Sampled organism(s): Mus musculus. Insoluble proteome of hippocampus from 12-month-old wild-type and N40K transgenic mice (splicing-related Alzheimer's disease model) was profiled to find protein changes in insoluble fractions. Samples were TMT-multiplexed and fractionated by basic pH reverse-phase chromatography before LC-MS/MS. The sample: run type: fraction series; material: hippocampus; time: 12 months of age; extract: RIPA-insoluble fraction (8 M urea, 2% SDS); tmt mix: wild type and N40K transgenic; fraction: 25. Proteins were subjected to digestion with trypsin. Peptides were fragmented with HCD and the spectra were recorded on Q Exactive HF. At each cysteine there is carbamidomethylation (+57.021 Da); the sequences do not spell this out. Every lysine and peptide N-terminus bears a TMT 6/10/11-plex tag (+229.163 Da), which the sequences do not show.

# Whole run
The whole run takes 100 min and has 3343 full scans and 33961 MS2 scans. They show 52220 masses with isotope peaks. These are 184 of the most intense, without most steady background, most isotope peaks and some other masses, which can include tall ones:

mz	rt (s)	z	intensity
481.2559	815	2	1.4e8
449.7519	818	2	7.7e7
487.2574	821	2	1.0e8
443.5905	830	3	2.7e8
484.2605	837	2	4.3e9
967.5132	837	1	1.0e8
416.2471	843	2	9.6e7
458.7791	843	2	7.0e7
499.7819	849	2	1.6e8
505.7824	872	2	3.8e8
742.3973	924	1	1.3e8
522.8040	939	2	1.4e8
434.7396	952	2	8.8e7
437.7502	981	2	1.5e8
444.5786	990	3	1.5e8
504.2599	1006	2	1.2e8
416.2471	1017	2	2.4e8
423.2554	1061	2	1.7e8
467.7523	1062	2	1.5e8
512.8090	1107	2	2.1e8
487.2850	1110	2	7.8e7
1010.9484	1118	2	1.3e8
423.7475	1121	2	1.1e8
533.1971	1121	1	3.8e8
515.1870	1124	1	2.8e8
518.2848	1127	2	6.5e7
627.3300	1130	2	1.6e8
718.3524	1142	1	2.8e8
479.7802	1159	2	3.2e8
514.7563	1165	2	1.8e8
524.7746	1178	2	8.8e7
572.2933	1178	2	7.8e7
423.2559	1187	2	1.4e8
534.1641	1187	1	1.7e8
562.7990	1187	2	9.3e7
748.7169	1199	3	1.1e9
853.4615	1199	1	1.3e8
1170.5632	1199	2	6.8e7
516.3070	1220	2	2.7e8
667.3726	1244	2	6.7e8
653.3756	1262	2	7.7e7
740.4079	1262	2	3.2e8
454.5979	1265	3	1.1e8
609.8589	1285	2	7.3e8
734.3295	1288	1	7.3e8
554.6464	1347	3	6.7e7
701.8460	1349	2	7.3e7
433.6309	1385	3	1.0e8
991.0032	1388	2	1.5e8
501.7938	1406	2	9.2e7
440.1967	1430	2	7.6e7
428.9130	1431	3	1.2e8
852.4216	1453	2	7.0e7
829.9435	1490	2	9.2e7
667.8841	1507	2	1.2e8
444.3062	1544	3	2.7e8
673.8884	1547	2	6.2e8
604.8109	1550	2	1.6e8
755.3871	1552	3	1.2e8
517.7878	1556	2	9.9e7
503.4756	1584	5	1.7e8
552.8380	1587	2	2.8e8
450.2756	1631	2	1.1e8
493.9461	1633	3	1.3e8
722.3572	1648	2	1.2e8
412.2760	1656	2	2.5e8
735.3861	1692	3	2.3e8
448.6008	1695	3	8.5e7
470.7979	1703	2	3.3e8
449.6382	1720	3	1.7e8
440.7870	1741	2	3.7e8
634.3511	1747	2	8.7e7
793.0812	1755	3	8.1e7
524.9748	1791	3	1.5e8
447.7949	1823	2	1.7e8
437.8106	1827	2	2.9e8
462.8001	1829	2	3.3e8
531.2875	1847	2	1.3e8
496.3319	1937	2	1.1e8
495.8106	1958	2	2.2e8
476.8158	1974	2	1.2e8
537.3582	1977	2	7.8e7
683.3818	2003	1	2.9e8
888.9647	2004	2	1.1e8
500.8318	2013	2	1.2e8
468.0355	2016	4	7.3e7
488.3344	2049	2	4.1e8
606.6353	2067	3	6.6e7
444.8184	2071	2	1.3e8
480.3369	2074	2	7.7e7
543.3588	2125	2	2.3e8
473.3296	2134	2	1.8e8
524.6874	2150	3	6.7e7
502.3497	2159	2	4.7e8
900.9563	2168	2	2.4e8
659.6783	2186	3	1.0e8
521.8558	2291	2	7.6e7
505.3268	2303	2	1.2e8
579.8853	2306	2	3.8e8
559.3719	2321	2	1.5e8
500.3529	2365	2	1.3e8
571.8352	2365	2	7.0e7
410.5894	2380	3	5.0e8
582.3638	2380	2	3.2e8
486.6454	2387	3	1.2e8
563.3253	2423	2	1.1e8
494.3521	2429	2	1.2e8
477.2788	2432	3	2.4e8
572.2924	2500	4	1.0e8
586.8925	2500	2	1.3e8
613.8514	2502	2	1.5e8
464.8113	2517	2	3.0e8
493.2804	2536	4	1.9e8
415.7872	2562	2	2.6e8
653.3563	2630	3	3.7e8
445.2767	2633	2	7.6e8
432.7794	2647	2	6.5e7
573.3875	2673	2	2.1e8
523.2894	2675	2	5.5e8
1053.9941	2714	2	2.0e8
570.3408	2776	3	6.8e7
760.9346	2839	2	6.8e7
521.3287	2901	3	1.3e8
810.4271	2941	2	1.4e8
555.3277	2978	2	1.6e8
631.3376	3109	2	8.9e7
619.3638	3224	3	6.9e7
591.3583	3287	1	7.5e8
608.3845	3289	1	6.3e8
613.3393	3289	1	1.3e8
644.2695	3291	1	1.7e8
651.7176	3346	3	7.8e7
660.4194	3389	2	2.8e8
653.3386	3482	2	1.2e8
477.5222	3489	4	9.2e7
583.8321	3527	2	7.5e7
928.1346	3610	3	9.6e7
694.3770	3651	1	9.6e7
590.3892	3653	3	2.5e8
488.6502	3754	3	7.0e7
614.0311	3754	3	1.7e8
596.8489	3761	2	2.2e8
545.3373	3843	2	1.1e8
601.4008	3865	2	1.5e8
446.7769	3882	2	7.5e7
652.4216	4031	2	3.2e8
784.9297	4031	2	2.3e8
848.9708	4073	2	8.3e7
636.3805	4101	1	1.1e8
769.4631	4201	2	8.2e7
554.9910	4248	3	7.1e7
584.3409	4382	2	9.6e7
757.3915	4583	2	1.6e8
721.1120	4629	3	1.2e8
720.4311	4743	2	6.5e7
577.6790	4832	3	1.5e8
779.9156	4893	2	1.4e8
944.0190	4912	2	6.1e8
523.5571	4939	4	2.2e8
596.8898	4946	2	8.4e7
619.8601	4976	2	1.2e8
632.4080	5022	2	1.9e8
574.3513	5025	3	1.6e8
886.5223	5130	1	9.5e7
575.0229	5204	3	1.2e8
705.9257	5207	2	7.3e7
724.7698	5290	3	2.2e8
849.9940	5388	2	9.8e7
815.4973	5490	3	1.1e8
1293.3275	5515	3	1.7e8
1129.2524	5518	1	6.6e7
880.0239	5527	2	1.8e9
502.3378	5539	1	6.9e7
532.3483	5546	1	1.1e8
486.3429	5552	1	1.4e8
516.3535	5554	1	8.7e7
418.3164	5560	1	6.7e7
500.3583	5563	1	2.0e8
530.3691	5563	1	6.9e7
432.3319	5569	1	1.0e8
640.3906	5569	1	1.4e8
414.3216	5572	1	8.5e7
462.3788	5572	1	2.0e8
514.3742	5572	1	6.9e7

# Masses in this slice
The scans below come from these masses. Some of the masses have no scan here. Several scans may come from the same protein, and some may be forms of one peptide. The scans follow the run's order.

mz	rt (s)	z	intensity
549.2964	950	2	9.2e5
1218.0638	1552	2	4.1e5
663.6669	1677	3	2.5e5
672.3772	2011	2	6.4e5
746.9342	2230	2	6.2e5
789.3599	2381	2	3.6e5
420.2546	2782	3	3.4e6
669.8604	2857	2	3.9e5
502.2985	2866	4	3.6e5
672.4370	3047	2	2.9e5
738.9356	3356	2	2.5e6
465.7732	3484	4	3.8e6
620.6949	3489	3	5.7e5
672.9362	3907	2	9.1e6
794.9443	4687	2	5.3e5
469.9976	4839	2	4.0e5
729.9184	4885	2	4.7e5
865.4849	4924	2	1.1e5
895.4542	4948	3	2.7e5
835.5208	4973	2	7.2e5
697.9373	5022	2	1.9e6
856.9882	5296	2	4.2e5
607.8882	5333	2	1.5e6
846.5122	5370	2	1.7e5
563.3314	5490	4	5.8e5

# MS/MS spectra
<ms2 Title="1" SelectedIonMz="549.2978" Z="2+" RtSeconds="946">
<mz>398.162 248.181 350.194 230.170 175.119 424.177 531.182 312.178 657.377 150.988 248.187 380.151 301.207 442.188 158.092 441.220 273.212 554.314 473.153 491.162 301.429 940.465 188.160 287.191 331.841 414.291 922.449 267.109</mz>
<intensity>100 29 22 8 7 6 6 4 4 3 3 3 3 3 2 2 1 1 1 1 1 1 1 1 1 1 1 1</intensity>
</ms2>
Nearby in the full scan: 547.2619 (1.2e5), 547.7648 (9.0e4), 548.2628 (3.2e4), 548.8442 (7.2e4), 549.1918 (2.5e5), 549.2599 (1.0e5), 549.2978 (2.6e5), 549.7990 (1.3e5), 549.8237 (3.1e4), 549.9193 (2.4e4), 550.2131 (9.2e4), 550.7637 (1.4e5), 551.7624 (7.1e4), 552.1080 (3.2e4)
Annotated peaks: 175.119: y_1 +R, 312.178: y_2 +H, 441.220: y_3 +E, 301.207: b_1 +A, 414.291: b_2 +I, 657.377: b_5 +AGD, 158.092: y_1-NH3, 273.212: a_1, 230.170: intact tag
Hits:
1) AIAGDEHR (0.90)
From: Serine/threonine-protein phosphatase 5 (Ppp5c, Q60676)

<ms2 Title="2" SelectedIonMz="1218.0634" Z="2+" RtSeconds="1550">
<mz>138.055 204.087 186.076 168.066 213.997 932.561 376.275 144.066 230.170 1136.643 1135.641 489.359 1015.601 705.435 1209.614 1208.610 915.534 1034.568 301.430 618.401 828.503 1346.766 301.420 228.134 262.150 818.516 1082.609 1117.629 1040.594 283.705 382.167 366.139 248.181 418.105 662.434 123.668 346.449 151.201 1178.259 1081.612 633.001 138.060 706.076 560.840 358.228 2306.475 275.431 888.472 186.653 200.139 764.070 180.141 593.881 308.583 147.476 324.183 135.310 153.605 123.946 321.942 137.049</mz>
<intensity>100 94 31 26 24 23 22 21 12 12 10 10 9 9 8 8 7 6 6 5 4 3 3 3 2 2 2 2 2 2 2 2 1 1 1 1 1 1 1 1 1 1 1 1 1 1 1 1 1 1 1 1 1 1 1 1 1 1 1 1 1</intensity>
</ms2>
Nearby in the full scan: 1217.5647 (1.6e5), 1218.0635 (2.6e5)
Annotated peaks: -
Hits: not identified

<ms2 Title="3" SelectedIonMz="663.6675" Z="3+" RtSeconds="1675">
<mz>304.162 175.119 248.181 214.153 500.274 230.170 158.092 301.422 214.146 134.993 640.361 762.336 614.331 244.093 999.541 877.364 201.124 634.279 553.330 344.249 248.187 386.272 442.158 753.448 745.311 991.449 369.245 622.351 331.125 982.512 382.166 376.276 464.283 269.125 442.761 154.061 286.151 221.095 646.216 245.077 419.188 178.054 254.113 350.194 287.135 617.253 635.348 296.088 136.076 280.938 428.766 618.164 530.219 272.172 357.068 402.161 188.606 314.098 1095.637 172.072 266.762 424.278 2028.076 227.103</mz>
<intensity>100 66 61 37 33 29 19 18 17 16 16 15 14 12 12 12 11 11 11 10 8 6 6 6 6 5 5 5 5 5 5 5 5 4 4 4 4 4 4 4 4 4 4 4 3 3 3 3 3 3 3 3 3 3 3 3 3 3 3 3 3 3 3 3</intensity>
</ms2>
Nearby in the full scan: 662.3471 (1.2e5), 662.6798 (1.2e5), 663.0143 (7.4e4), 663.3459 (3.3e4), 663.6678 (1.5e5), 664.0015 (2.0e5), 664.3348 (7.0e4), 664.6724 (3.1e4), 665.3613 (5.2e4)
Annotated peaks: 175.119: y_1 +R, 304.162: y_2 +E, 419.188: y_3 +D, 634.279: y_5 +SQ, 762.336: y_6 +Q, 877.364: y_7 +D, 386.272: b_1 +R, 442.761: b_6^2+, 999.541: b_7 +D, 500.274: b_7^2+, 614.331: b_9^2+ +LD, 158.092: y_1-NH3, 286.151: y_2-H2O, 287.135: y_2-NH3, 402.161: y_3-NH3, 530.219: y_4-NH3, 617.253: y_5-NH3, 745.311: y_6-NH3, 553.330: b_3-NH3, 640.361: b_4-NH3, 753.448: b_5-NH3, 982.512: b_7-NH3, 201.124: internal-SL, 244.093: internal-DQ, 245.077: internal-DE, 331.125: internal-DQS, 230.170: intact tag
Hits:
1) RPSSLNDLDQSQDER (0.99)
From: Janus kinase and microtubule-interacting protein 3 (Jakmip3, Q5DTN8)

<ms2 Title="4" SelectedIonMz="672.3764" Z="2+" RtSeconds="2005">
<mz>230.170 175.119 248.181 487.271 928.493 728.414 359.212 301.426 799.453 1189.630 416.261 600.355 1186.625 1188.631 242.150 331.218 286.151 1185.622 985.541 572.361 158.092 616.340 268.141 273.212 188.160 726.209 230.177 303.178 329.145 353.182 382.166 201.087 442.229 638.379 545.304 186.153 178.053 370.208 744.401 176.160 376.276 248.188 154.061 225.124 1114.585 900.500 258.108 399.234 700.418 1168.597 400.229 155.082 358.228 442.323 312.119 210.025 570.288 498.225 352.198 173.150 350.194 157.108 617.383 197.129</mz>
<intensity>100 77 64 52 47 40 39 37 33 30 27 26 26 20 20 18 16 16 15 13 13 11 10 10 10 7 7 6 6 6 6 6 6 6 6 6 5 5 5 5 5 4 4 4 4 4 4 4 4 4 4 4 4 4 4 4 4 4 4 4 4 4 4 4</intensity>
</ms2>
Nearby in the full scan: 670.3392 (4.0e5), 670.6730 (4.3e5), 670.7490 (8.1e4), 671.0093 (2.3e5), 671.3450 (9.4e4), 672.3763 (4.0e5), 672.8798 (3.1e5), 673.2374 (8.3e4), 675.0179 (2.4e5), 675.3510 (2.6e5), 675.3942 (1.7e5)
Annotated peaks: 175.119: y_1 +R, 303.178: y_2 +Q, 416.261: y_3 +I, 545.304: y_4 +E, 616.340: y_5 +A, 744.401: y_6 +Q, 985.541: y_8 +QL, 359.212: b_1 +E, 487.271: b_2 +Q, 600.355: b_3 +L, 728.414: b_4 +Q, 799.453: b_5 +A, 928.493: b_6 +E, 157.108: y_1-H2O, 158.092: y_1-NH3, 286.151: y_2-NH3, 399.234: y_3-NH3, 331.218: a_1, 572.361: a_3, 700.418: a_4, 900.500: a_6, 201.087: internal-AE, 242.150: internal-QL, 329.145: internal-QAE, 370.208: internal-QLQ, 442.229: internal-LQAE, 230.170: intact tag
Hits:
1) EQLQAEIQR (0.99)
From: Janus kinase and microtubule-interacting protein 3 (Jakmip3, Q5DTN8)

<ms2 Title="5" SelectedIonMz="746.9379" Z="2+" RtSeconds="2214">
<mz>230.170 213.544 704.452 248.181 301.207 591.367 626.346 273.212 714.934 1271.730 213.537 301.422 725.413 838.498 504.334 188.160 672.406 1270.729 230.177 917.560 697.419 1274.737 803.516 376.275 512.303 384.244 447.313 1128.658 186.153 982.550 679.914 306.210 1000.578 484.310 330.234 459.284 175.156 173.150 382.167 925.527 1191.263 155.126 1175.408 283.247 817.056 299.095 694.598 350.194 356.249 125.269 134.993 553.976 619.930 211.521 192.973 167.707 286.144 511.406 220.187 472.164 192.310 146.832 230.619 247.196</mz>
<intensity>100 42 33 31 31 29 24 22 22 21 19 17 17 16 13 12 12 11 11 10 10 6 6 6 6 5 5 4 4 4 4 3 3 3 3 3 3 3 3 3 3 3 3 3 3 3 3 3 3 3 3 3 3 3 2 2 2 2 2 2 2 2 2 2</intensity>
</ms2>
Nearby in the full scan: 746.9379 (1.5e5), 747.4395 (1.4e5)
Annotated peaks: 447.313: y_2 +KA, 504.334: y_3 +G, 591.367: y_4 +S, 704.452: y_5 +L, 803.516: y_6 +V, 917.560: y_7 +N, 459.284: y_7^2+, 301.207: b_1 +A, 1128.658: y_9-CH4SO, 384.244: b_2-CH4SO, 512.303: b_3-CH4SO, 626.346: b_4-CH4SO, 725.413: b_5-CH4SO, 838.498: b_6-CH4SO, 925.527: b_7-CH4SO, 982.550: b_8-CH4SO, 273.212: a_1, 714.934: precursor-CH4SO^2+, 230.170: intact tag
Hits:
1) AM(ox)QNVLSGKA (0.90)
From: NADH dehydrogenase [ubiquinone] 1 alpha subcomplex subunit 2 (Ndufa2, Q9CQ75)

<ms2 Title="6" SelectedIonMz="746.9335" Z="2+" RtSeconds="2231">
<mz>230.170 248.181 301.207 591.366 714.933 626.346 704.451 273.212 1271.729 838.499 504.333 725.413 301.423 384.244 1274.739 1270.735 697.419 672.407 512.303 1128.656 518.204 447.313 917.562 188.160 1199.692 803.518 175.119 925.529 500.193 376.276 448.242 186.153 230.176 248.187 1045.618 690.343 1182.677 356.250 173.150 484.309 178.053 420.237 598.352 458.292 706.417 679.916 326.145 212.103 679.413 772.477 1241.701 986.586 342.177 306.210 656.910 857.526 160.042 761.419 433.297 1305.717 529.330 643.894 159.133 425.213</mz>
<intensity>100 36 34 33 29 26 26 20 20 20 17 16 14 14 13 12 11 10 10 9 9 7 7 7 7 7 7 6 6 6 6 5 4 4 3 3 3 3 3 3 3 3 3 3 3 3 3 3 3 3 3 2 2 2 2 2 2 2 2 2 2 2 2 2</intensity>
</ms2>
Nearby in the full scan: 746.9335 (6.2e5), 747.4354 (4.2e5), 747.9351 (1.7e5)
The same precursor as scan 5 and at about the same time. Recurring here: scan 5's b_1, y_2, y_3, y_4, y_5, y_6 and y_7.
Annotated peaks: 447.313: y_2 +KA, 504.333: y_3 +G, 591.366: y_4 +S, 704.451: y_5 +L, 803.518: y_6 +V, 917.562: y_7 +N, 1045.618: y_8 +Q, 301.207: b_1 +A, 448.242: b_2 +M(ox), 690.343: b_4 +QN, 1128.656: y_9-CH4SO, 384.244: b_2-CH4SO, 512.303: b_3-CH4SO, 626.346: b_4-CH4SO, 725.413: b_5-CH4SO, 838.499: b_6-CH4SO, 925.529: b_7-CH4SO, 273.212: a_1, 714.933: precursor-CH4SO^2+, 342.177: internal-QNV, 230.170: intact tag
Hits:
1) AM(ox)QNVLSGKA (0.99)
From: NADH dehydrogenase [ubiquinone] 1 alpha subcomplex subunit 2 (Ndufa2, Q9CQ75)

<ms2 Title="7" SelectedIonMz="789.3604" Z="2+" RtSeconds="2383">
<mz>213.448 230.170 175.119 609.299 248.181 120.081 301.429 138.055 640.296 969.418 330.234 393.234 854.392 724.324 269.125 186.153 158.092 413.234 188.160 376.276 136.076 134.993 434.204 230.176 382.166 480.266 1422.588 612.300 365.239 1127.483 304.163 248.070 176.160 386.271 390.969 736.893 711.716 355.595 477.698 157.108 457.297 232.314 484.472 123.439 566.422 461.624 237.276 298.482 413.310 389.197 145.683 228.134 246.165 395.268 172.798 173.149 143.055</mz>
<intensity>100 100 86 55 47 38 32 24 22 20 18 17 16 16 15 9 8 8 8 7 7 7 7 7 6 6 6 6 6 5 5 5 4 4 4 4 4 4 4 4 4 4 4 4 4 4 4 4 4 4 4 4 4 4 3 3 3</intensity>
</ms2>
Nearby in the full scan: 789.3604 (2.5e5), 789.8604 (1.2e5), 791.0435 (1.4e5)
Annotated peaks: 175.119: y_1 +R, 304.163: y_2 +E, 609.299: y_5 +SAF, 724.324: y_6 +D, 393.234: b_1 +Y, 480.266: b_2 +S, 640.296: b_3 +C, 854.392: b_5 +VD, 969.418: b_6 +D, 1127.483: b_8 +SA, 157.108: y_1-H2O, 158.092: y_1-NH3, 434.204: y_3-NH3, 365.239: a_1, 612.300: a_3, 120.081: imm F, 136.076: imm Y, 230.170: intact tag
Hits:
1) YSCVDDSAFER (0.99)
From: mRNA (2'-O-methyladenosine-N(6)-)-methyltransferase (Pcif1, P59114)

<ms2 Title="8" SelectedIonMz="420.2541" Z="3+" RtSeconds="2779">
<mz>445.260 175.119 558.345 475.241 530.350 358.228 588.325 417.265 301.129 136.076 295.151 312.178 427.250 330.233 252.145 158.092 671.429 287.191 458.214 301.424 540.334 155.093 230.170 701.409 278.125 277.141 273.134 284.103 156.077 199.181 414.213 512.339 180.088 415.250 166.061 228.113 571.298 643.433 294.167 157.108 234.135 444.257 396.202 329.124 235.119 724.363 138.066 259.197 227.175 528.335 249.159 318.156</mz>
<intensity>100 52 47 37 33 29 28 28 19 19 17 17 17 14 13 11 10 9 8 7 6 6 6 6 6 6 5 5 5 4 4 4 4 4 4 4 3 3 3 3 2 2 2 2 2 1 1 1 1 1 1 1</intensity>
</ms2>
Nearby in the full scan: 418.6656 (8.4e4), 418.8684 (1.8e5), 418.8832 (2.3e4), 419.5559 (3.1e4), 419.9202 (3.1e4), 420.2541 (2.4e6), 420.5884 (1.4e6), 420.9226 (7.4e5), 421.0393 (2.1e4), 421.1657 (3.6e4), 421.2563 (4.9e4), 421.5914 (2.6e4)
Annotated peaks: 175.119: y_1 +R, 312.178: y_2 +H, 475.241: y_3 +Y, 588.325: y_4 +L, 701.409: y_5 +L, 287.191: b_1 +G, 358.228: b_2 +A, 445.260: b_3 +S, 558.345: b_4 +L, 671.429: b_5 +L, 157.108: y_1-H2O, 158.092: y_1-NH3, 294.167: y_2-H2O, 295.151: y_2-NH3, 458.214: y_3-NH3, 571.298: y_4-NH3, 427.250: b_3-H2O, 540.334: b_4-H2O, 259.197: a_1, 330.233: a_2, 417.265: a_3, 530.350: a_4, 643.433: a_5, 199.181: internal-LL-CO, 227.175: internal-LL, 273.134: internal-YH-CO, 301.129: internal-YH, 414.213: internal-LYH, 136.076: imm Y, 230.170: intact tag
Hits:
1) GASLLLYHR (0.99)
From: SLIT-ROBO Rho GTPase-activating protein 3 (Srgap3, Q812A2) (or a close relative)

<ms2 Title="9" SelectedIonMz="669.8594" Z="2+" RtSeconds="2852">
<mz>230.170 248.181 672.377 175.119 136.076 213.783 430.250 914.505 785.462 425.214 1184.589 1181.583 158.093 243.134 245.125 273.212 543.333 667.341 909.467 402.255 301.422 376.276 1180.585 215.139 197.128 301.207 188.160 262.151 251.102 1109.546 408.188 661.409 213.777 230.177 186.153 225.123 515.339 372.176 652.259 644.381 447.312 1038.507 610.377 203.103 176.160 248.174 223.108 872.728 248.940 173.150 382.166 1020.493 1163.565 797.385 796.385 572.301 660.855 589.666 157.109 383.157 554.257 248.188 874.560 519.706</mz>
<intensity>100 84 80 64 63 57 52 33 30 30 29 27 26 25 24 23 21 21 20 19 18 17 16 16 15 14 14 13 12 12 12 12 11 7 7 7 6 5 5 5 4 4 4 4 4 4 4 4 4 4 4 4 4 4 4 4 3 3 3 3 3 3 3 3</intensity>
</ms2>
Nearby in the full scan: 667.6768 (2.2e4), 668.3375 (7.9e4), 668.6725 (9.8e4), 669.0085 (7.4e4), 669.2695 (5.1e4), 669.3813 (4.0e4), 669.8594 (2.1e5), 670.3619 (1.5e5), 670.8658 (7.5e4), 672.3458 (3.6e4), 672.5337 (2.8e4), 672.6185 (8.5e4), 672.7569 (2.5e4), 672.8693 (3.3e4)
Annotated peaks: 175.119: y_1 +R, 262.151: y_2 +S, 425.214: y_3 +Y, 554.257: y_4 +E, 667.341: y_5 +L, 796.385: y_6 +E, 909.467: y_7 +I, 1038.507: y_8 +E, 301.207: b_1 +A, 430.250: b_2 +E, 543.333: b_3 +I, 672.377: b_4 +E, 785.462: b_5 +L, 914.505: b_6 +E, 157.109: y_1-H2O, 158.093: y_1-NH3, 245.125: y_2-NH3, 408.188: y_3-NH3, 1020.493: y_8-H2O, 273.212: a_1, 402.255: a_2, 515.339: a_3, 644.381: a_4, 660.855: precursor-H2O^2+, 215.139: internal-EI-CO, 223.108: internal-YS-CO, 225.123: internal-EI-H2O, 243.134: internal-EI, 251.102: internal-YS, 372.176: internal-EIE, 136.076: imm Y, 230.170: intact tag
Hits:
1) AEIELEYSR (0.99)
From: SLIT-ROBO Rho GTPase-activating protein 3 (Srgap3, Q812A2)

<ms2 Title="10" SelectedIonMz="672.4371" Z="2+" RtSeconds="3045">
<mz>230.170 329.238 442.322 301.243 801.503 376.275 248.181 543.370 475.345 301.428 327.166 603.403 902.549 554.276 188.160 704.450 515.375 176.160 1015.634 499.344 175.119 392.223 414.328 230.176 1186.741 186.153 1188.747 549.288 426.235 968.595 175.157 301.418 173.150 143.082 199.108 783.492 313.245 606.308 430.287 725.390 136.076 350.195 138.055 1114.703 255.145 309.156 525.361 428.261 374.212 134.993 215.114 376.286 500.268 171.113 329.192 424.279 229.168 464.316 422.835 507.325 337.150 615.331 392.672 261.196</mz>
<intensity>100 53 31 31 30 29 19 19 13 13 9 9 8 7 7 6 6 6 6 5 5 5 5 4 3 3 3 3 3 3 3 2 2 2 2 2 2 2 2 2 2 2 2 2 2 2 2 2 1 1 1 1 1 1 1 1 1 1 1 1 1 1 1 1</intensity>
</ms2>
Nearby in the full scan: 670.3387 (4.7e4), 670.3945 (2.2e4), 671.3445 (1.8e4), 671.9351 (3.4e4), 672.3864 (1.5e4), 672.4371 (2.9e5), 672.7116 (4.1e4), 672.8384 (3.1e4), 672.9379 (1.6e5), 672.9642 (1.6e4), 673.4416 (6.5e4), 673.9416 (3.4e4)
Annotated peaks: 376.275: y_1 +K, 603.403: y_3 +LN, 902.549: y_6 +GLE, 1015.634: y_7 +L, 329.238: b_1 +V, 442.322: b_2 +L, 499.344: b_3 +G, 968.595: b_7, 301.243: a_1, 414.328: a_2, 230.170: intact tag
Hits:
1) VLGLELNK (0.50)
From: DNA excision repair protein ERCC-8 (Ercc8, Q8CFD5), if the peptide is right

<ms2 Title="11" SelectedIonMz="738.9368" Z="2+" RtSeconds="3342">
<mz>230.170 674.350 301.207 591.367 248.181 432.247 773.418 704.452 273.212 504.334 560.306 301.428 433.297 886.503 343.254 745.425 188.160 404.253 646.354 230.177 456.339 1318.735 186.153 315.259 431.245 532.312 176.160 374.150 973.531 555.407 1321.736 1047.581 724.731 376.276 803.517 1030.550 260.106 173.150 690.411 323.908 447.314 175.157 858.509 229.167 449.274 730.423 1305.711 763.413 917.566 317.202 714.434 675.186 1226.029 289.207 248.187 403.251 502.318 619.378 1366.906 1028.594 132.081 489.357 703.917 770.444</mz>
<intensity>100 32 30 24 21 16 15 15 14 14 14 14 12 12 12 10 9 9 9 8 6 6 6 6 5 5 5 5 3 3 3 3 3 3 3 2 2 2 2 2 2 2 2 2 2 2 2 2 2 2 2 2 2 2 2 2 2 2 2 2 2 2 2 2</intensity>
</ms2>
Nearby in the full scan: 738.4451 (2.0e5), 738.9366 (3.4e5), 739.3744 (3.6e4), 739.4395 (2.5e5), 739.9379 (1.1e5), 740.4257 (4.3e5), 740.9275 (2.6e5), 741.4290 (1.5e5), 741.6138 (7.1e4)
Against scan 6, this peptide measures about 15.99 Da lighter. The peaks in common include scan 6's b_1, y_2, y_3, y_4, y_5, y_6 and y_7. Moved by the same mass: that scan's b_2 to 432.247, b_4 to 674.350.
Annotated peaks: 447.314: y_2 +KA, 504.334: y_3 +G, 591.367: y_4 +S, 704.452: y_5 +L, 803.517: y_6 +V, 917.566: y_7 +N, 301.207: b_1 +A, 432.247: b_2 +M, 560.306: b_3 +Q, 674.350: b_4 +N, 773.418: b_5 +V, 886.503: b_6 +L, 973.531: b_7 +S, 1030.550: b_8 +G, 1028.594: y_8-NH3, 273.212: a_1, 404.253: a_2, 532.312: a_3, 646.354: a_4, 745.425: a_5, 858.509: a_6, 730.423: precursor-NH3^2+, 260.106: internal-MQ, 374.150: internal-MQN, 502.318: internal-SGK, 230.170: intact tag
Hits:
1) AMQNVLSGKA (0.99)
From: NADH dehydrogenase [ubiquinone] 1 alpha subcomplex subunit 2 (Ndufa2, Q9CQ75)

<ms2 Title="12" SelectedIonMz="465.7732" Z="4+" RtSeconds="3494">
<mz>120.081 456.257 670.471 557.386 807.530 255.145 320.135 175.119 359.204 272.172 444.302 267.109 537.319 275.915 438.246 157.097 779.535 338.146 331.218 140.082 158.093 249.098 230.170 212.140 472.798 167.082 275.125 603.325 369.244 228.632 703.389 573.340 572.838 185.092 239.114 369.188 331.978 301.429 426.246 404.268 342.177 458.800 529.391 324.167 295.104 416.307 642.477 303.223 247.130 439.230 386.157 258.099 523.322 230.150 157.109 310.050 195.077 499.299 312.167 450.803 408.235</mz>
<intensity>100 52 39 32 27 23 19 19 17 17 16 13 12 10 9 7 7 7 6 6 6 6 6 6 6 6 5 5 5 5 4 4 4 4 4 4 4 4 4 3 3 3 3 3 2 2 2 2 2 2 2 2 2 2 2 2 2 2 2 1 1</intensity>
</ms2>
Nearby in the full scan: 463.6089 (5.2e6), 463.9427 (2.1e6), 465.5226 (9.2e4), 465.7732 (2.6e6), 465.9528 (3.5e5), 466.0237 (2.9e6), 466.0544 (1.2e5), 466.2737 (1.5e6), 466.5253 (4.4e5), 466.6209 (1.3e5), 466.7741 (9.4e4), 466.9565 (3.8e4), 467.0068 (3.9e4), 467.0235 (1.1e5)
Annotated peaks: 175.119: y_1 +R, 272.172: y_2 +P, 359.204: y_3 +S, 456.257: y_4 +P, 228.632: y_4^2+, 603.325: y_5 +F, 331.218: b_1 +T, 444.302: b_2 +I, 557.386: b_3 +I, 670.471: b_4 +I, 807.530: b_5 +H, 404.268: b_5^2+, 472.798: b_6^2+ +H, 537.319: b_7^2+ +E, 572.838: b_8^2+ +A, 157.109: y_1-H2O, 158.093: y_1-NH3, 255.145: y_2-NH3, 342.177: y_3-NH3, 438.246: y_4-H2O, 439.230: y_4-NH3, 303.223: a_1, 416.307: a_2, 529.391: a_3, 642.477: a_4, 779.535: a_5, 157.097: internal-PS-CO, 167.082: internal-PS-H2O, 185.092: internal-PS, 239.114: internal-HE-CO, 247.130: internal-HH-CO, 249.098: internal-HE-H2O, 267.109: internal-HE, 275.125: internal-HH, 320.135: internal-HEA-H2O, 338.146: internal-HEA, 120.081: imm F, 230.170: intact tag, 573.340: b_8^2+ isotope
Hits:
1) TIIIHHEAIFPSPR (0.99)
From: SLIT-ROBO Rho GTPase-activating protein 3 (Srgap3, Q812A2)

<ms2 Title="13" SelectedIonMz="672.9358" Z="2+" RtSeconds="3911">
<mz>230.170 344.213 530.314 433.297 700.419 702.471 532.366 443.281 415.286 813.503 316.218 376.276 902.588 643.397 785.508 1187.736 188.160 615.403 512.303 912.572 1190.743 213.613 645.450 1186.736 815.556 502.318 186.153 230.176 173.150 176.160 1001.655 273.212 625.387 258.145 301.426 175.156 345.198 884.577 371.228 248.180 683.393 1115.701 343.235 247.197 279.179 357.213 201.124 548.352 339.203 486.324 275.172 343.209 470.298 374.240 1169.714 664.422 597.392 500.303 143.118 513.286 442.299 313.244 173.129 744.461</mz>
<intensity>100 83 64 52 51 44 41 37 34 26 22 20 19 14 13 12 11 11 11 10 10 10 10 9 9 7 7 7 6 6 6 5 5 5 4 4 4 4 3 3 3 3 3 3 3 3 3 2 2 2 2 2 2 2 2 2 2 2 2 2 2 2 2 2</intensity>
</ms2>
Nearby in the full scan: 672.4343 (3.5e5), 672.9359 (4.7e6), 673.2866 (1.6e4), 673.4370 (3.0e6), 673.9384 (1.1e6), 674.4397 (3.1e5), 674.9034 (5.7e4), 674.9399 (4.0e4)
Annotated peaks: 376.276: y_1 +K, 433.297: y_2 +G, 532.366: y_3 +V, 645.450: y_4 +I, 702.471: y_5 +G, 815.556: y_6 +I, 902.588: y_7 +S, 1001.655: y_8 +V, 344.213: b_1 +N, 443.281: b_2 +V, 530.314: b_3 +S, 643.397: b_4 +I, 700.419: b_5 +G, 813.503: b_6 +I, 912.572: b_7 +V, 884.577: y_7-H2O, 512.303: b_3-H2O, 513.286: b_3-NH3, 625.387: b_4-H2O, 683.393: b_5-NH3, 316.218: a_1, 415.286: a_2, 502.318: a_3, 615.403: a_4, 785.508: a_6, 664.422: precursor-NH3^2+, 173.129: internal-SI-CO, 201.124: internal-SI, 258.145: internal-SIG, 357.213: internal-VSIG, 371.228: internal-SIGI, 230.170: intact tag
Hits:
1) NVSIGIVGK (0.99)
From: Proteasome subunit alpha type-1 (Psma1, Q9R1P4)

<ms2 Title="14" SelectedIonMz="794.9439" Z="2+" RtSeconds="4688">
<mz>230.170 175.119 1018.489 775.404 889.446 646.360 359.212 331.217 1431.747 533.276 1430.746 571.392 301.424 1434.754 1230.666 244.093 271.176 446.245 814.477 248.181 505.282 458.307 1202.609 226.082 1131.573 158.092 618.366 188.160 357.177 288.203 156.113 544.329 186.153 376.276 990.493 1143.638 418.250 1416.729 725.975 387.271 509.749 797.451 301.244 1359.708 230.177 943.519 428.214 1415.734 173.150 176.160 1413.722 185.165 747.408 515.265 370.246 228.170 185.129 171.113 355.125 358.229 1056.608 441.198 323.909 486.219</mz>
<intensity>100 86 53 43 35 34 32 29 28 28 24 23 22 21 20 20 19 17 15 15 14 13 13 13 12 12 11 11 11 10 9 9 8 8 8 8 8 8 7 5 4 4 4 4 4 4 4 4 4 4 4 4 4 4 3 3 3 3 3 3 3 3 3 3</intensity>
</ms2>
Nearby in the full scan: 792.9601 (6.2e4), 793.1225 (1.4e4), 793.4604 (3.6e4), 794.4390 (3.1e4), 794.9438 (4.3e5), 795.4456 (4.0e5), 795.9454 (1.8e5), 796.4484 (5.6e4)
Annotated peaks: 175.119: y_1 +R, 288.203: y_2 +L, 387.271: y_3 +V, 458.307: y_4 +A, 571.392: y_5 +I, 814.477: y_7 +NE, 943.519: y_8 +E, 1056.608: y_9 +I, 1143.638: y_10 +S, 1230.666: y_11 +S, 359.212: b_1 +E, 446.245: b_2 +S, 533.276: b_3 +S, 646.360: b_4 +I, 775.404: b_5 +E, 889.446: b_6 +N, 1018.489: b_7 +E, 1131.573: b_8 +I, 1202.609: b_9 +A, 158.092: y_1-NH3, 271.176: y_2-NH3, 370.246: y_3-NH3, 797.451: y_7-NH3, 515.265: b_3-H2O, 331.217: a_1, 418.250: a_2, 505.282: a_3, 618.366: a_4, 747.408: a_5, 990.493: a_7, 171.113: internal-AV, 185.129: internal-IA, 226.082: internal-EN-H2O, 244.093: internal-EN, 357.177: internal-IEN, 428.214: internal-NEIA, 486.219: internal-IENE, 230.170: intact tag
Hits:
1) ESSIENEIAVLR (0.99)
From: Calcium/calmodulin-dependent protein kinase type 1D (Camk1d, Q8BW96)

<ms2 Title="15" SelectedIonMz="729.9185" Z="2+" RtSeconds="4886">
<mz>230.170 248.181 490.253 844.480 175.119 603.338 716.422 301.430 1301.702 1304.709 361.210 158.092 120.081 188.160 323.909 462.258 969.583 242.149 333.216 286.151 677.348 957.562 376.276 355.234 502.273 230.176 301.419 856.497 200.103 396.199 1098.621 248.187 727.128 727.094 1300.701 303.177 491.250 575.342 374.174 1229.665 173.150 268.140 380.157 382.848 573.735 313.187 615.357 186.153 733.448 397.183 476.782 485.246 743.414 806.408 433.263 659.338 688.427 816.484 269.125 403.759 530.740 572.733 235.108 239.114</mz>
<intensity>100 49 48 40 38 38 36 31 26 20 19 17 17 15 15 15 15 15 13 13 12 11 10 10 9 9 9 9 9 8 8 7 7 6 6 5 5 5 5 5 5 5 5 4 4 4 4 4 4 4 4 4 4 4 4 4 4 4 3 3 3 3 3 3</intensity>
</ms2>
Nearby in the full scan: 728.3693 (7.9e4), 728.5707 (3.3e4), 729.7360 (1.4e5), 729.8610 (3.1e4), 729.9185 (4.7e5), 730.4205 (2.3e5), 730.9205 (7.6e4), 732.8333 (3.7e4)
Annotated peaks: 175.119: y_1 +R, 303.177: y_2 +Q, 502.273: y_4 +AQ, 615.357: y_5 +I, 743.414: y_6 +Q, 856.497: y_7 +L, 969.583: y_8 +L, 1098.621: y_9 +E, 361.210: b_1 +M, 490.253: b_2 +E, 603.338: b_3 +L, 716.422: b_4 +L, 844.480: b_5 +Q, 957.562: b_6 +I, 158.092: y_1-NH3, 286.151: y_2-NH3, 485.246: y_4-NH3, 476.782: y_8-NH3^2+, 333.216: a_1, 462.258: a_2, 575.342: a_3, 688.427: a_4, 816.484: a_5, 200.103: internal-AQ, 242.149: internal-LQ, 313.187: internal-QIA, 355.234: internal-LLQ, 230.170: intact tag
Hits:
1) MELLQIAQQR (0.99)
From: Janus kinase and microtubule-interacting protein 3 (Jakmip3, Q5DTN8)

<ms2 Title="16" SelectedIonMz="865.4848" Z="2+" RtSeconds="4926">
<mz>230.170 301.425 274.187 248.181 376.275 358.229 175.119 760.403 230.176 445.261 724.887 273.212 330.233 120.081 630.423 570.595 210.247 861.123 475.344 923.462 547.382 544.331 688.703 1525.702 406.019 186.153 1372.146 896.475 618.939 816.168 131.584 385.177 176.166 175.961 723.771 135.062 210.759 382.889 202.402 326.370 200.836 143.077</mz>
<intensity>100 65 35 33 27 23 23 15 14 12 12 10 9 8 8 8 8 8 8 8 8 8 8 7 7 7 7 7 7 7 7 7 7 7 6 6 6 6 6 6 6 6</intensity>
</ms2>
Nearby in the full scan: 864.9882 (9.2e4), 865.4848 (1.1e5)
Annotated peaks: 376.275: y_1 +K, 475.344: y_2 +V, 358.229: b_1 +Q, 445.261: b_2 +S, 544.331: b_3 +V, 760.403: b_5 +TD, 923.462: b_6 +Y, 330.233: a_1, 230.170: intact tag
Hits:
1) QSVTDYLM(ox)AVK with an M+1 precursor (0.99)
From: Phosphatidylinositol-3-phosphate phosphatase MTMR7 (Mtmr7, Q9Z2C9)

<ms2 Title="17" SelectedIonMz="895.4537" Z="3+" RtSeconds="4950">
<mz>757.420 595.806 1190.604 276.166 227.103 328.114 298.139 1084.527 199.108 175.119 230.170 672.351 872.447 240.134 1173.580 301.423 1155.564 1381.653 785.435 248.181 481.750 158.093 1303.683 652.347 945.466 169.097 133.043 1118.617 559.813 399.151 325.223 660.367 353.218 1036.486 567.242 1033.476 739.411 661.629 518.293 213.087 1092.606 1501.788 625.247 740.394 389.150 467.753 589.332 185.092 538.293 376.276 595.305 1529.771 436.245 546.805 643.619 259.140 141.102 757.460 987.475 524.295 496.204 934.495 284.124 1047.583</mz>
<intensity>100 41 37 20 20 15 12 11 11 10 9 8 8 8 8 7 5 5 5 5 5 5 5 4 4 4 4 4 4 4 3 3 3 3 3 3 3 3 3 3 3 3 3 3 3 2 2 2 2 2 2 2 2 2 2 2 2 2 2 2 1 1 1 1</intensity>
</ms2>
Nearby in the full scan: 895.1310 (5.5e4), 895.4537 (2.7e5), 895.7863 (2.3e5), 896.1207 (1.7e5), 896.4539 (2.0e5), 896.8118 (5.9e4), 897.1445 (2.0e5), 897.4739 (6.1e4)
Annotated peaks: 175.119: y_1 +R, 276.166: y_2 +T, 518.293: y_4 +LE, 589.332: y_5 +A, 660.367: y_6 +A, 757.420: y_7 +P, 872.447: y_8 +D, 987.475: y_9 +D, 1084.527: y_10 +P, 1155.564: y_11 +A, 1381.653: y_13 +PE, 481.750: b_6^2+, 538.293: b_7^2+ +L, 1190.604: b_8 +D, 595.806: b_8^2+, 1303.683: b_9 +L, 652.347: b_9^2+, 1529.771: b_11 +PE, 158.093: y_1-NH3, 259.140: y_2-NH3, 739.411: y_7-H2O, 740.394: y_7-NH3, 672.351: b_4-NH3, 785.435: b_5-NH3, 945.466: b_6-NH3, 1173.580: b_8-NH3, 1501.788: a_11, 141.102: internal-AP-CO, 169.097: internal-AP, 185.092: internal-PD-CO, 199.108: internal-PE-CO, 213.087: internal-PD, 227.103: internal-PE, 240.134: internal-PAA, 284.124: internal-APD, 298.139: internal-PEA, 328.114: internal-PDD, 353.218: internal-PAAL, 389.150: internal-CLD, 399.151: internal-APDD, 496.204: internal-PDDPA, 567.242: internal-PDDPAA, 625.247: internal-PEAPDD, 133.043: imm C(cam), 230.170: intact tag
Hits:
1) SRSELCLDLPEAPDDPAALETR (0.99)
From: KN motif and ankyrin repeat domain-containing protein 2 (Kank2, Q8BX02)

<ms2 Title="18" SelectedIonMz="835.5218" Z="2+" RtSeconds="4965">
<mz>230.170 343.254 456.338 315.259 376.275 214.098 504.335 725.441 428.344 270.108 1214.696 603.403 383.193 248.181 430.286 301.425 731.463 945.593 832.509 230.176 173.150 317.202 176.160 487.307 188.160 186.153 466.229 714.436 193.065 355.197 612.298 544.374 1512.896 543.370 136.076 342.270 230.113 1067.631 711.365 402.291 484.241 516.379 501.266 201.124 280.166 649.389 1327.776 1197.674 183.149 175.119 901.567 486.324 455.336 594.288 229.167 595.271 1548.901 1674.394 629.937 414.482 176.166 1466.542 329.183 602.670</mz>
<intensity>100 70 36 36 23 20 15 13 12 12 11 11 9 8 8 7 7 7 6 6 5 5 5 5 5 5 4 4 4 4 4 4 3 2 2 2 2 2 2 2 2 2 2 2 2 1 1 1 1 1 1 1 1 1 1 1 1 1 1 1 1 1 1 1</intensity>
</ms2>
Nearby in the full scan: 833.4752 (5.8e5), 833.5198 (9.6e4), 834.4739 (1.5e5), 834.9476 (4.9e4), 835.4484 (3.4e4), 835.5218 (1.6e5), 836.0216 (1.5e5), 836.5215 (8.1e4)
Annotated peaks: 376.275: y_1 +K, 504.335: y_2 +Q, 603.403: y_3 +V, 731.463: y_4 +Q, 832.509: y_5 +T, 945.593: y_6 +L, 1214.696: y_9 +PGD, 1327.776: y_10 +L, 343.254: b_1 +L, 456.338: b_2 +L, 725.441: b_5 +PGD, 1067.631: b_8 +LTQ, 486.324: y_2-H2O, 487.307: y_2-NH3, 714.436: y_4-NH3, 1197.674: y_9-NH3, 315.259: a_1, 428.344: a_2, 230.113: internal-TQ, 270.108: internal-PGD, 329.183: internal-TQV, 383.193: internal-LPGD, 484.241: internal-PGDLT, 612.298: internal-PGDLTQ, 230.170: intact tag
Hits:
1) LLPGDLTQVQK (0.99)
From: Dedicator of cytokinesis protein 5 (Dock5, B2RY04)

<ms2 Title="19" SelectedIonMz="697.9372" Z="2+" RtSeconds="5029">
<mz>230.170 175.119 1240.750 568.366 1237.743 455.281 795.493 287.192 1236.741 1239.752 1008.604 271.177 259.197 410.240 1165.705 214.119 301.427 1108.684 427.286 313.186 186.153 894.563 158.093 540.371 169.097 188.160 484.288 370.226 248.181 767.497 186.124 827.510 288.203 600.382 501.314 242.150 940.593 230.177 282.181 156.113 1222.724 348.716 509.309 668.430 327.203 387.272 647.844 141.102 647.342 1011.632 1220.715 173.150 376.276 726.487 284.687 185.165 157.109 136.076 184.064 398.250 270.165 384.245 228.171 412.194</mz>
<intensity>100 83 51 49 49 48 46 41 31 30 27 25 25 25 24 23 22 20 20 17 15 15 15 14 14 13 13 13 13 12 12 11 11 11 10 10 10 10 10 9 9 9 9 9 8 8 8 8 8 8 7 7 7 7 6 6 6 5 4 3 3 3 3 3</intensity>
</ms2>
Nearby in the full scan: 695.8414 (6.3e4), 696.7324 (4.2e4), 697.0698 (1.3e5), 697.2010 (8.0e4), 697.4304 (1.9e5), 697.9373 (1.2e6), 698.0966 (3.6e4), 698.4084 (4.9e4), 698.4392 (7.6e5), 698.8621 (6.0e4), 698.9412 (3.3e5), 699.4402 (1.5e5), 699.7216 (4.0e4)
Annotated peaks: 175.119: y_1 +R, 288.203: y_2 +L, 387.272: y_3 +V, 501.314: y_4 +N, 600.382: y_5 +V, 827.510: y_7 +QV, 940.593: y_8 +L, 1011.632: y_9 +A, 1108.684: y_10 +P, 287.192: b_1 +G, 384.245: b_2 +P, 455.281: b_3 +A, 568.366: b_4 +L, 795.493: b_6 +QV, 894.563: b_7 +V, 1008.604: b_8 +N, 157.109: y_1-H2O, 158.093: y_1-NH3, 271.177: y_2-NH3, 484.288: y_4-NH3, 259.197: a_1, 427.286: a_3, 540.371: a_4, 767.497: a_6, 141.102: internal-PA-CO, 169.097: internal-PA, 186.124: internal-VN-CO, 214.119: internal-VN, 242.150: internal-LQ, 282.181: internal-PAL, 313.186: internal-ALQ, 327.203: internal-QVV, 410.240: internal-PALQ, 509.309: internal-PALQV, 230.170: intact tag
Hits:
1) GPALQVVNVLR (0.99)
From: Paraneoplastic antigen Ma3 homolog (Pnma3, Q8JZW8)

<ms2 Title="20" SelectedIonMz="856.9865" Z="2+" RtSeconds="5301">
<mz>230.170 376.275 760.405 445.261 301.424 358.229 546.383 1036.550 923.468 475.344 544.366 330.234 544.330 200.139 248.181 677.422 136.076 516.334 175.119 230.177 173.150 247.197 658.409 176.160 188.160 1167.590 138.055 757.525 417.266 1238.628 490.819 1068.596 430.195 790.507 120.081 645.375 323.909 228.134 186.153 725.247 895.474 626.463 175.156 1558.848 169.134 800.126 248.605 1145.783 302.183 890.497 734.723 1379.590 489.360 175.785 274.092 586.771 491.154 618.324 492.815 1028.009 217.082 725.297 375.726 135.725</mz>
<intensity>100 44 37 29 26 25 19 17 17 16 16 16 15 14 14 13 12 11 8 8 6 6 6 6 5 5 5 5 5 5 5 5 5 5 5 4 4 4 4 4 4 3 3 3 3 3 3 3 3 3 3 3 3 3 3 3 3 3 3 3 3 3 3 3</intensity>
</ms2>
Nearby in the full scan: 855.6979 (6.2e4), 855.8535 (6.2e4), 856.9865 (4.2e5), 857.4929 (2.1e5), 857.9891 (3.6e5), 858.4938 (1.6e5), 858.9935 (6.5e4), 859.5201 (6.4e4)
Annotated peaks: 376.275: y_1 +K, 475.344: y_2 +V, 546.383: y_3 +A, 677.422: y_4 +M, 790.507: y_5 +L, 1068.596: y_7 +DY, 358.229: b_1 +Q, 445.261: b_2 +S, 544.330: b_3 +V, 645.375: b_4 +T, 760.405: b_5 +D, 923.468: b_6 +Y, 1036.550: b_7 +L, 1167.590: b_8 +M, 1238.628: b_9 +A, 330.234: a_1, 417.266: a_2, 516.334: a_3, 895.474: a_6, 217.082: internal-TD, 136.076: imm Y, 230.170: intact tag
Hits:
1) QSVTDYLMAVK (0.99)
From: Phosphatidylinositol-3-phosphate phosphatase MTMR7 (Mtmr7, Q9Z2C9)

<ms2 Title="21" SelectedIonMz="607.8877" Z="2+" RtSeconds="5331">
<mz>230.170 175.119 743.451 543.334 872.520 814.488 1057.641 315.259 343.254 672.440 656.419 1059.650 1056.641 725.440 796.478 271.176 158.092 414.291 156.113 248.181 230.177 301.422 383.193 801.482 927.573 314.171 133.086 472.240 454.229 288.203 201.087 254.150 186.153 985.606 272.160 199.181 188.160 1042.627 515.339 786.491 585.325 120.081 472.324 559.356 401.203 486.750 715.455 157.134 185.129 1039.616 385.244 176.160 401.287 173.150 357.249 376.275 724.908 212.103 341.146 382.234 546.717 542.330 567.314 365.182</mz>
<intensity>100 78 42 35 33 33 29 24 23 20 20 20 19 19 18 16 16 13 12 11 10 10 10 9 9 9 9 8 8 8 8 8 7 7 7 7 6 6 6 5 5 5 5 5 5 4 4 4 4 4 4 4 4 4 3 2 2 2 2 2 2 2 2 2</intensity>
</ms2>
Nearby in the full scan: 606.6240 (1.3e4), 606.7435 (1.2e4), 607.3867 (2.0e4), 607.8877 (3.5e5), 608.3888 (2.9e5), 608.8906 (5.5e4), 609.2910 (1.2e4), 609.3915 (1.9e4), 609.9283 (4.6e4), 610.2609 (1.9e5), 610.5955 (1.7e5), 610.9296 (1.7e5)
Annotated peaks: 175.119: y_1 +R, 288.203: y_2 +I, 401.287: y_3 +I, 472.324: y_4 +A, 559.356: y_5 +S, 672.440: y_6 +L, 801.482: y_7 +E, 872.520: y_8 +A, 343.254: b_1 +I, 414.291: b_2 +A, 543.334: b_3 +E, 656.419: b_4 +L, 743.451: b_5 +S, 814.488: b_6 +A, 927.573: b_7 +I, 158.092: y_1-NH3, 271.176: y_2-NH3, 542.330: y_5-NH3, 725.440: b_5-H2O, 796.478: b_6-H2O, 315.259: a_1, 515.339: a_3, 715.455: a_5, 786.491: a_6, 157.134: internal-AI-CO, 185.129: internal-AI, 201.087: internal-AE, 254.150: internal-LSA-H2O, 272.160: internal-LSA, 314.171: internal-AEL, 385.244: internal-LSAI, 401.203: internal-AELS, 230.170: intact tag
Hits:
1) IAELSAIIR (0.99)
From: Janus kinase and microtubule-interacting protein 3 (Jakmip3, Q5DTN8)

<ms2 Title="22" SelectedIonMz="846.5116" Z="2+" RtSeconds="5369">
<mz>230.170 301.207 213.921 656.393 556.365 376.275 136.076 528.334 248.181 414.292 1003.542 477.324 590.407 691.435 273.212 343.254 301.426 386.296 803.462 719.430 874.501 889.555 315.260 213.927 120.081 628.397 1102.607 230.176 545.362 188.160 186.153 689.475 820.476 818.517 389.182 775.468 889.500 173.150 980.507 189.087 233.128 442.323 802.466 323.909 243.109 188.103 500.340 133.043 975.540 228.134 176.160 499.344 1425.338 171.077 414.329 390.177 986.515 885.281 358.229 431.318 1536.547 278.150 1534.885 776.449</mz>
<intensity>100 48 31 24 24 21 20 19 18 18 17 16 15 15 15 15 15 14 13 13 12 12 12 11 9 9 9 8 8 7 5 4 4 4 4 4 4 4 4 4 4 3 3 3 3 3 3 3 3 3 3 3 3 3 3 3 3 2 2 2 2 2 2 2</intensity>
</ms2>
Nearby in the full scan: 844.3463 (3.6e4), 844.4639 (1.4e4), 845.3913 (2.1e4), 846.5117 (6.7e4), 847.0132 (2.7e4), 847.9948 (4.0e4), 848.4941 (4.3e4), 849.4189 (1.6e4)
Annotated peaks: 376.275: y_1 +K, 477.324: y_2 +T, 590.407: y_3 +L, 689.475: y_4 +V, 818.517: y_5 +E, 889.555: y_6 +A, 301.207: b_1 +A, 414.292: b_2 +I, 528.334: b_3 +N, 656.393: b_4 +Q, 803.462: b_5 +F, 874.501: b_6 +A, 1003.542: b_7 +E, 1102.607: b_8 +V, 986.515: b_7-NH3, 273.212: a_1, 386.296: a_2, 500.340: a_3, 628.397: a_4, 775.468: a_5, 975.540: a_7, 228.134: internal-IN, 243.109: internal-NQ, 390.177: internal-NQF, 120.081: imm F, 230.170: intact tag
Hits:
1) AINQFAEVLTK (0.99)
From: Dedicator of cytokinesis protein 5 (Dock5, B2RY04)

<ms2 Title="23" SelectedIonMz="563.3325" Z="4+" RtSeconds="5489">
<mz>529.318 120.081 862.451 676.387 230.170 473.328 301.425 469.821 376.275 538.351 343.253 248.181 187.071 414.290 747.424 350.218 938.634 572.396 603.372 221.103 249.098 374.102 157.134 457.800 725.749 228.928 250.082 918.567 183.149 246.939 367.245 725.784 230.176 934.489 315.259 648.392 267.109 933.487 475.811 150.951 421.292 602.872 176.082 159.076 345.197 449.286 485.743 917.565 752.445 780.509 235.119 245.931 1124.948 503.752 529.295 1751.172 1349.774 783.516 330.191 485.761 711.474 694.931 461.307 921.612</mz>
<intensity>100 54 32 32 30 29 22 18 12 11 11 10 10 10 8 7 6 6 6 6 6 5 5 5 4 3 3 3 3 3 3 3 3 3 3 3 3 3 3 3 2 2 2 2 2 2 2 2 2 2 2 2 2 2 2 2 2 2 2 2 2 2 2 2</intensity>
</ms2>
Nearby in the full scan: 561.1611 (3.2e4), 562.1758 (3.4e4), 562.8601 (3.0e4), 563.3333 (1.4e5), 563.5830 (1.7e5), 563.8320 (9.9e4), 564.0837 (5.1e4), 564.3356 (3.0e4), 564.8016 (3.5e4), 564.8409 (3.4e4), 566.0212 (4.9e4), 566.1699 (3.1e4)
Annotated peaks: 376.275: y_1 +K, 473.328: y_2 +P, 572.396: y_3 +V, 421.292: y_5^2+ +LR, 938.634: y_6 +P, 469.821: y_6^2+, 538.351: y_7^2+ +H, 602.872: y_8^2+ +E, 694.931: y_10^2+ +AL, 752.445: y_11^2+ +D, 343.253: b_1 +L, 414.290: b_2 +A, 529.318: b_3 +D, 676.387: b_4 +F, 747.424: b_5 +A, 862.451: b_6 +D, 933.487: b_7 +A, 711.474: y_4-NH3, 921.612: y_6-NH3, 461.307: y_6-NH3^2+, 315.259: a_1, 648.392: a_4, 159.076: internal-AD-CO, 187.071: internal-AD, 235.119: internal-HP, 249.098: internal-EH-H2O, 267.109: internal-EH, 367.245: internal-PLR, 120.081: imm F, 230.170: intact tag, 934.489: b_7 isotope
Hits:
1) LADFADALEHPLRVPK (0.99)
From: Sodium channel protein type 8 subunit alpha (Scn8a, Q9WTU3)

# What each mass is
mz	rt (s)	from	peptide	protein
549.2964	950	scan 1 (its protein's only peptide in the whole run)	AIAGDEHR	Ppp5c (rests on one peptide)
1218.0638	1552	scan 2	unknown	-
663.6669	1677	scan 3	RPSSLNDLDQSQDER	Jakmip3
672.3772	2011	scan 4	EQLQAEIQR	Jakmip3
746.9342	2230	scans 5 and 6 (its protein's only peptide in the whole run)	AM(ox)QNVLSGKA	Ndufa2 (rests on one peptide)
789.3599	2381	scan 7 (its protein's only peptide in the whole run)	YSCVDDSAFER	Pcif1 (rests on one peptide)
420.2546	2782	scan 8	GASLLLYHR	Srgap3 (or a close relative)
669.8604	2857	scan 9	AEIELEYSR	Srgap3
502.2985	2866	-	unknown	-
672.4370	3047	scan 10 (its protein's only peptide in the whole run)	VLGLELNK (only a guess)	Ercc8, if the peptide is right (rests on one peptide)
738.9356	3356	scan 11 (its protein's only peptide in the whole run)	AMQNVLSGKA	Ndufa2 (rests on one peptide)
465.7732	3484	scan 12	TIIIHHEAIFPSPR	Srgap3
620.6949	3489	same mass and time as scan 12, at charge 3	TIIIHHEAIFPSPR	Srgap3
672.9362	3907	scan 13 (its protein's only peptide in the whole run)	NVSIGIVGK	Psma1 (rests on one peptide)
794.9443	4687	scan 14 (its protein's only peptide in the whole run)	ESSIENEIAVLR	Camk1d (rests on one peptide)
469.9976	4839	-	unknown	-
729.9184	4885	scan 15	MELLQIAQQR	Jakmip3
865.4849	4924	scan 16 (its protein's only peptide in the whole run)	QSVTDYLM(ox)AVK with an M+1 precursor	Mtmr7 (rests on one peptide)
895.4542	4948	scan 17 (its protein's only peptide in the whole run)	SRSELCLDLPEAPDDPAALETR	Kank2 (rests on one peptide)
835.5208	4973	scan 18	LLPGDLTQVQK	Dock5
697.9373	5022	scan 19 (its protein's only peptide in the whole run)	GPALQVVNVLR	Pnma3 (rests on one peptide)
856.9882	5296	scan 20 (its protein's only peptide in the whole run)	QSVTDYLMAVK	Mtmr7 (rests on one peptide)
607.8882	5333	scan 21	IAELSAIIR	Jakmip3
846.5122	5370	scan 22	AINQFAEVLTK	Dock5
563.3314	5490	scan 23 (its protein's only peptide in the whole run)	LADFADALEHPLRVPK	Scn8a (rests on one peptide)

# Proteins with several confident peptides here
- Scans 3, 4, 15 and 21: 4 peptides of Janus kinase and microtubule-interacting protein 3 (Jakmip3, Q5DTN8). These scans cover residues 299-307, 381-395, 537-545 and 798-807 of its 844 residues.
- Scans 8, 9 and 12: 3 peptides of SLIT-ROBO Rho GTPase-activating protein 3 (Srgap3, Q812A2). These scans cover residues 57-65, 685-698 and 768-776 of its 1099 residues. 1 of the peptides could also come from a close relative.
- Scans 18 and 22: 2 peptides of Dedicator of cytokinesis protein 5 (Dock5, B2RY04). These scans cover residues 405-415 and 1020-1030 of its 1868 residues.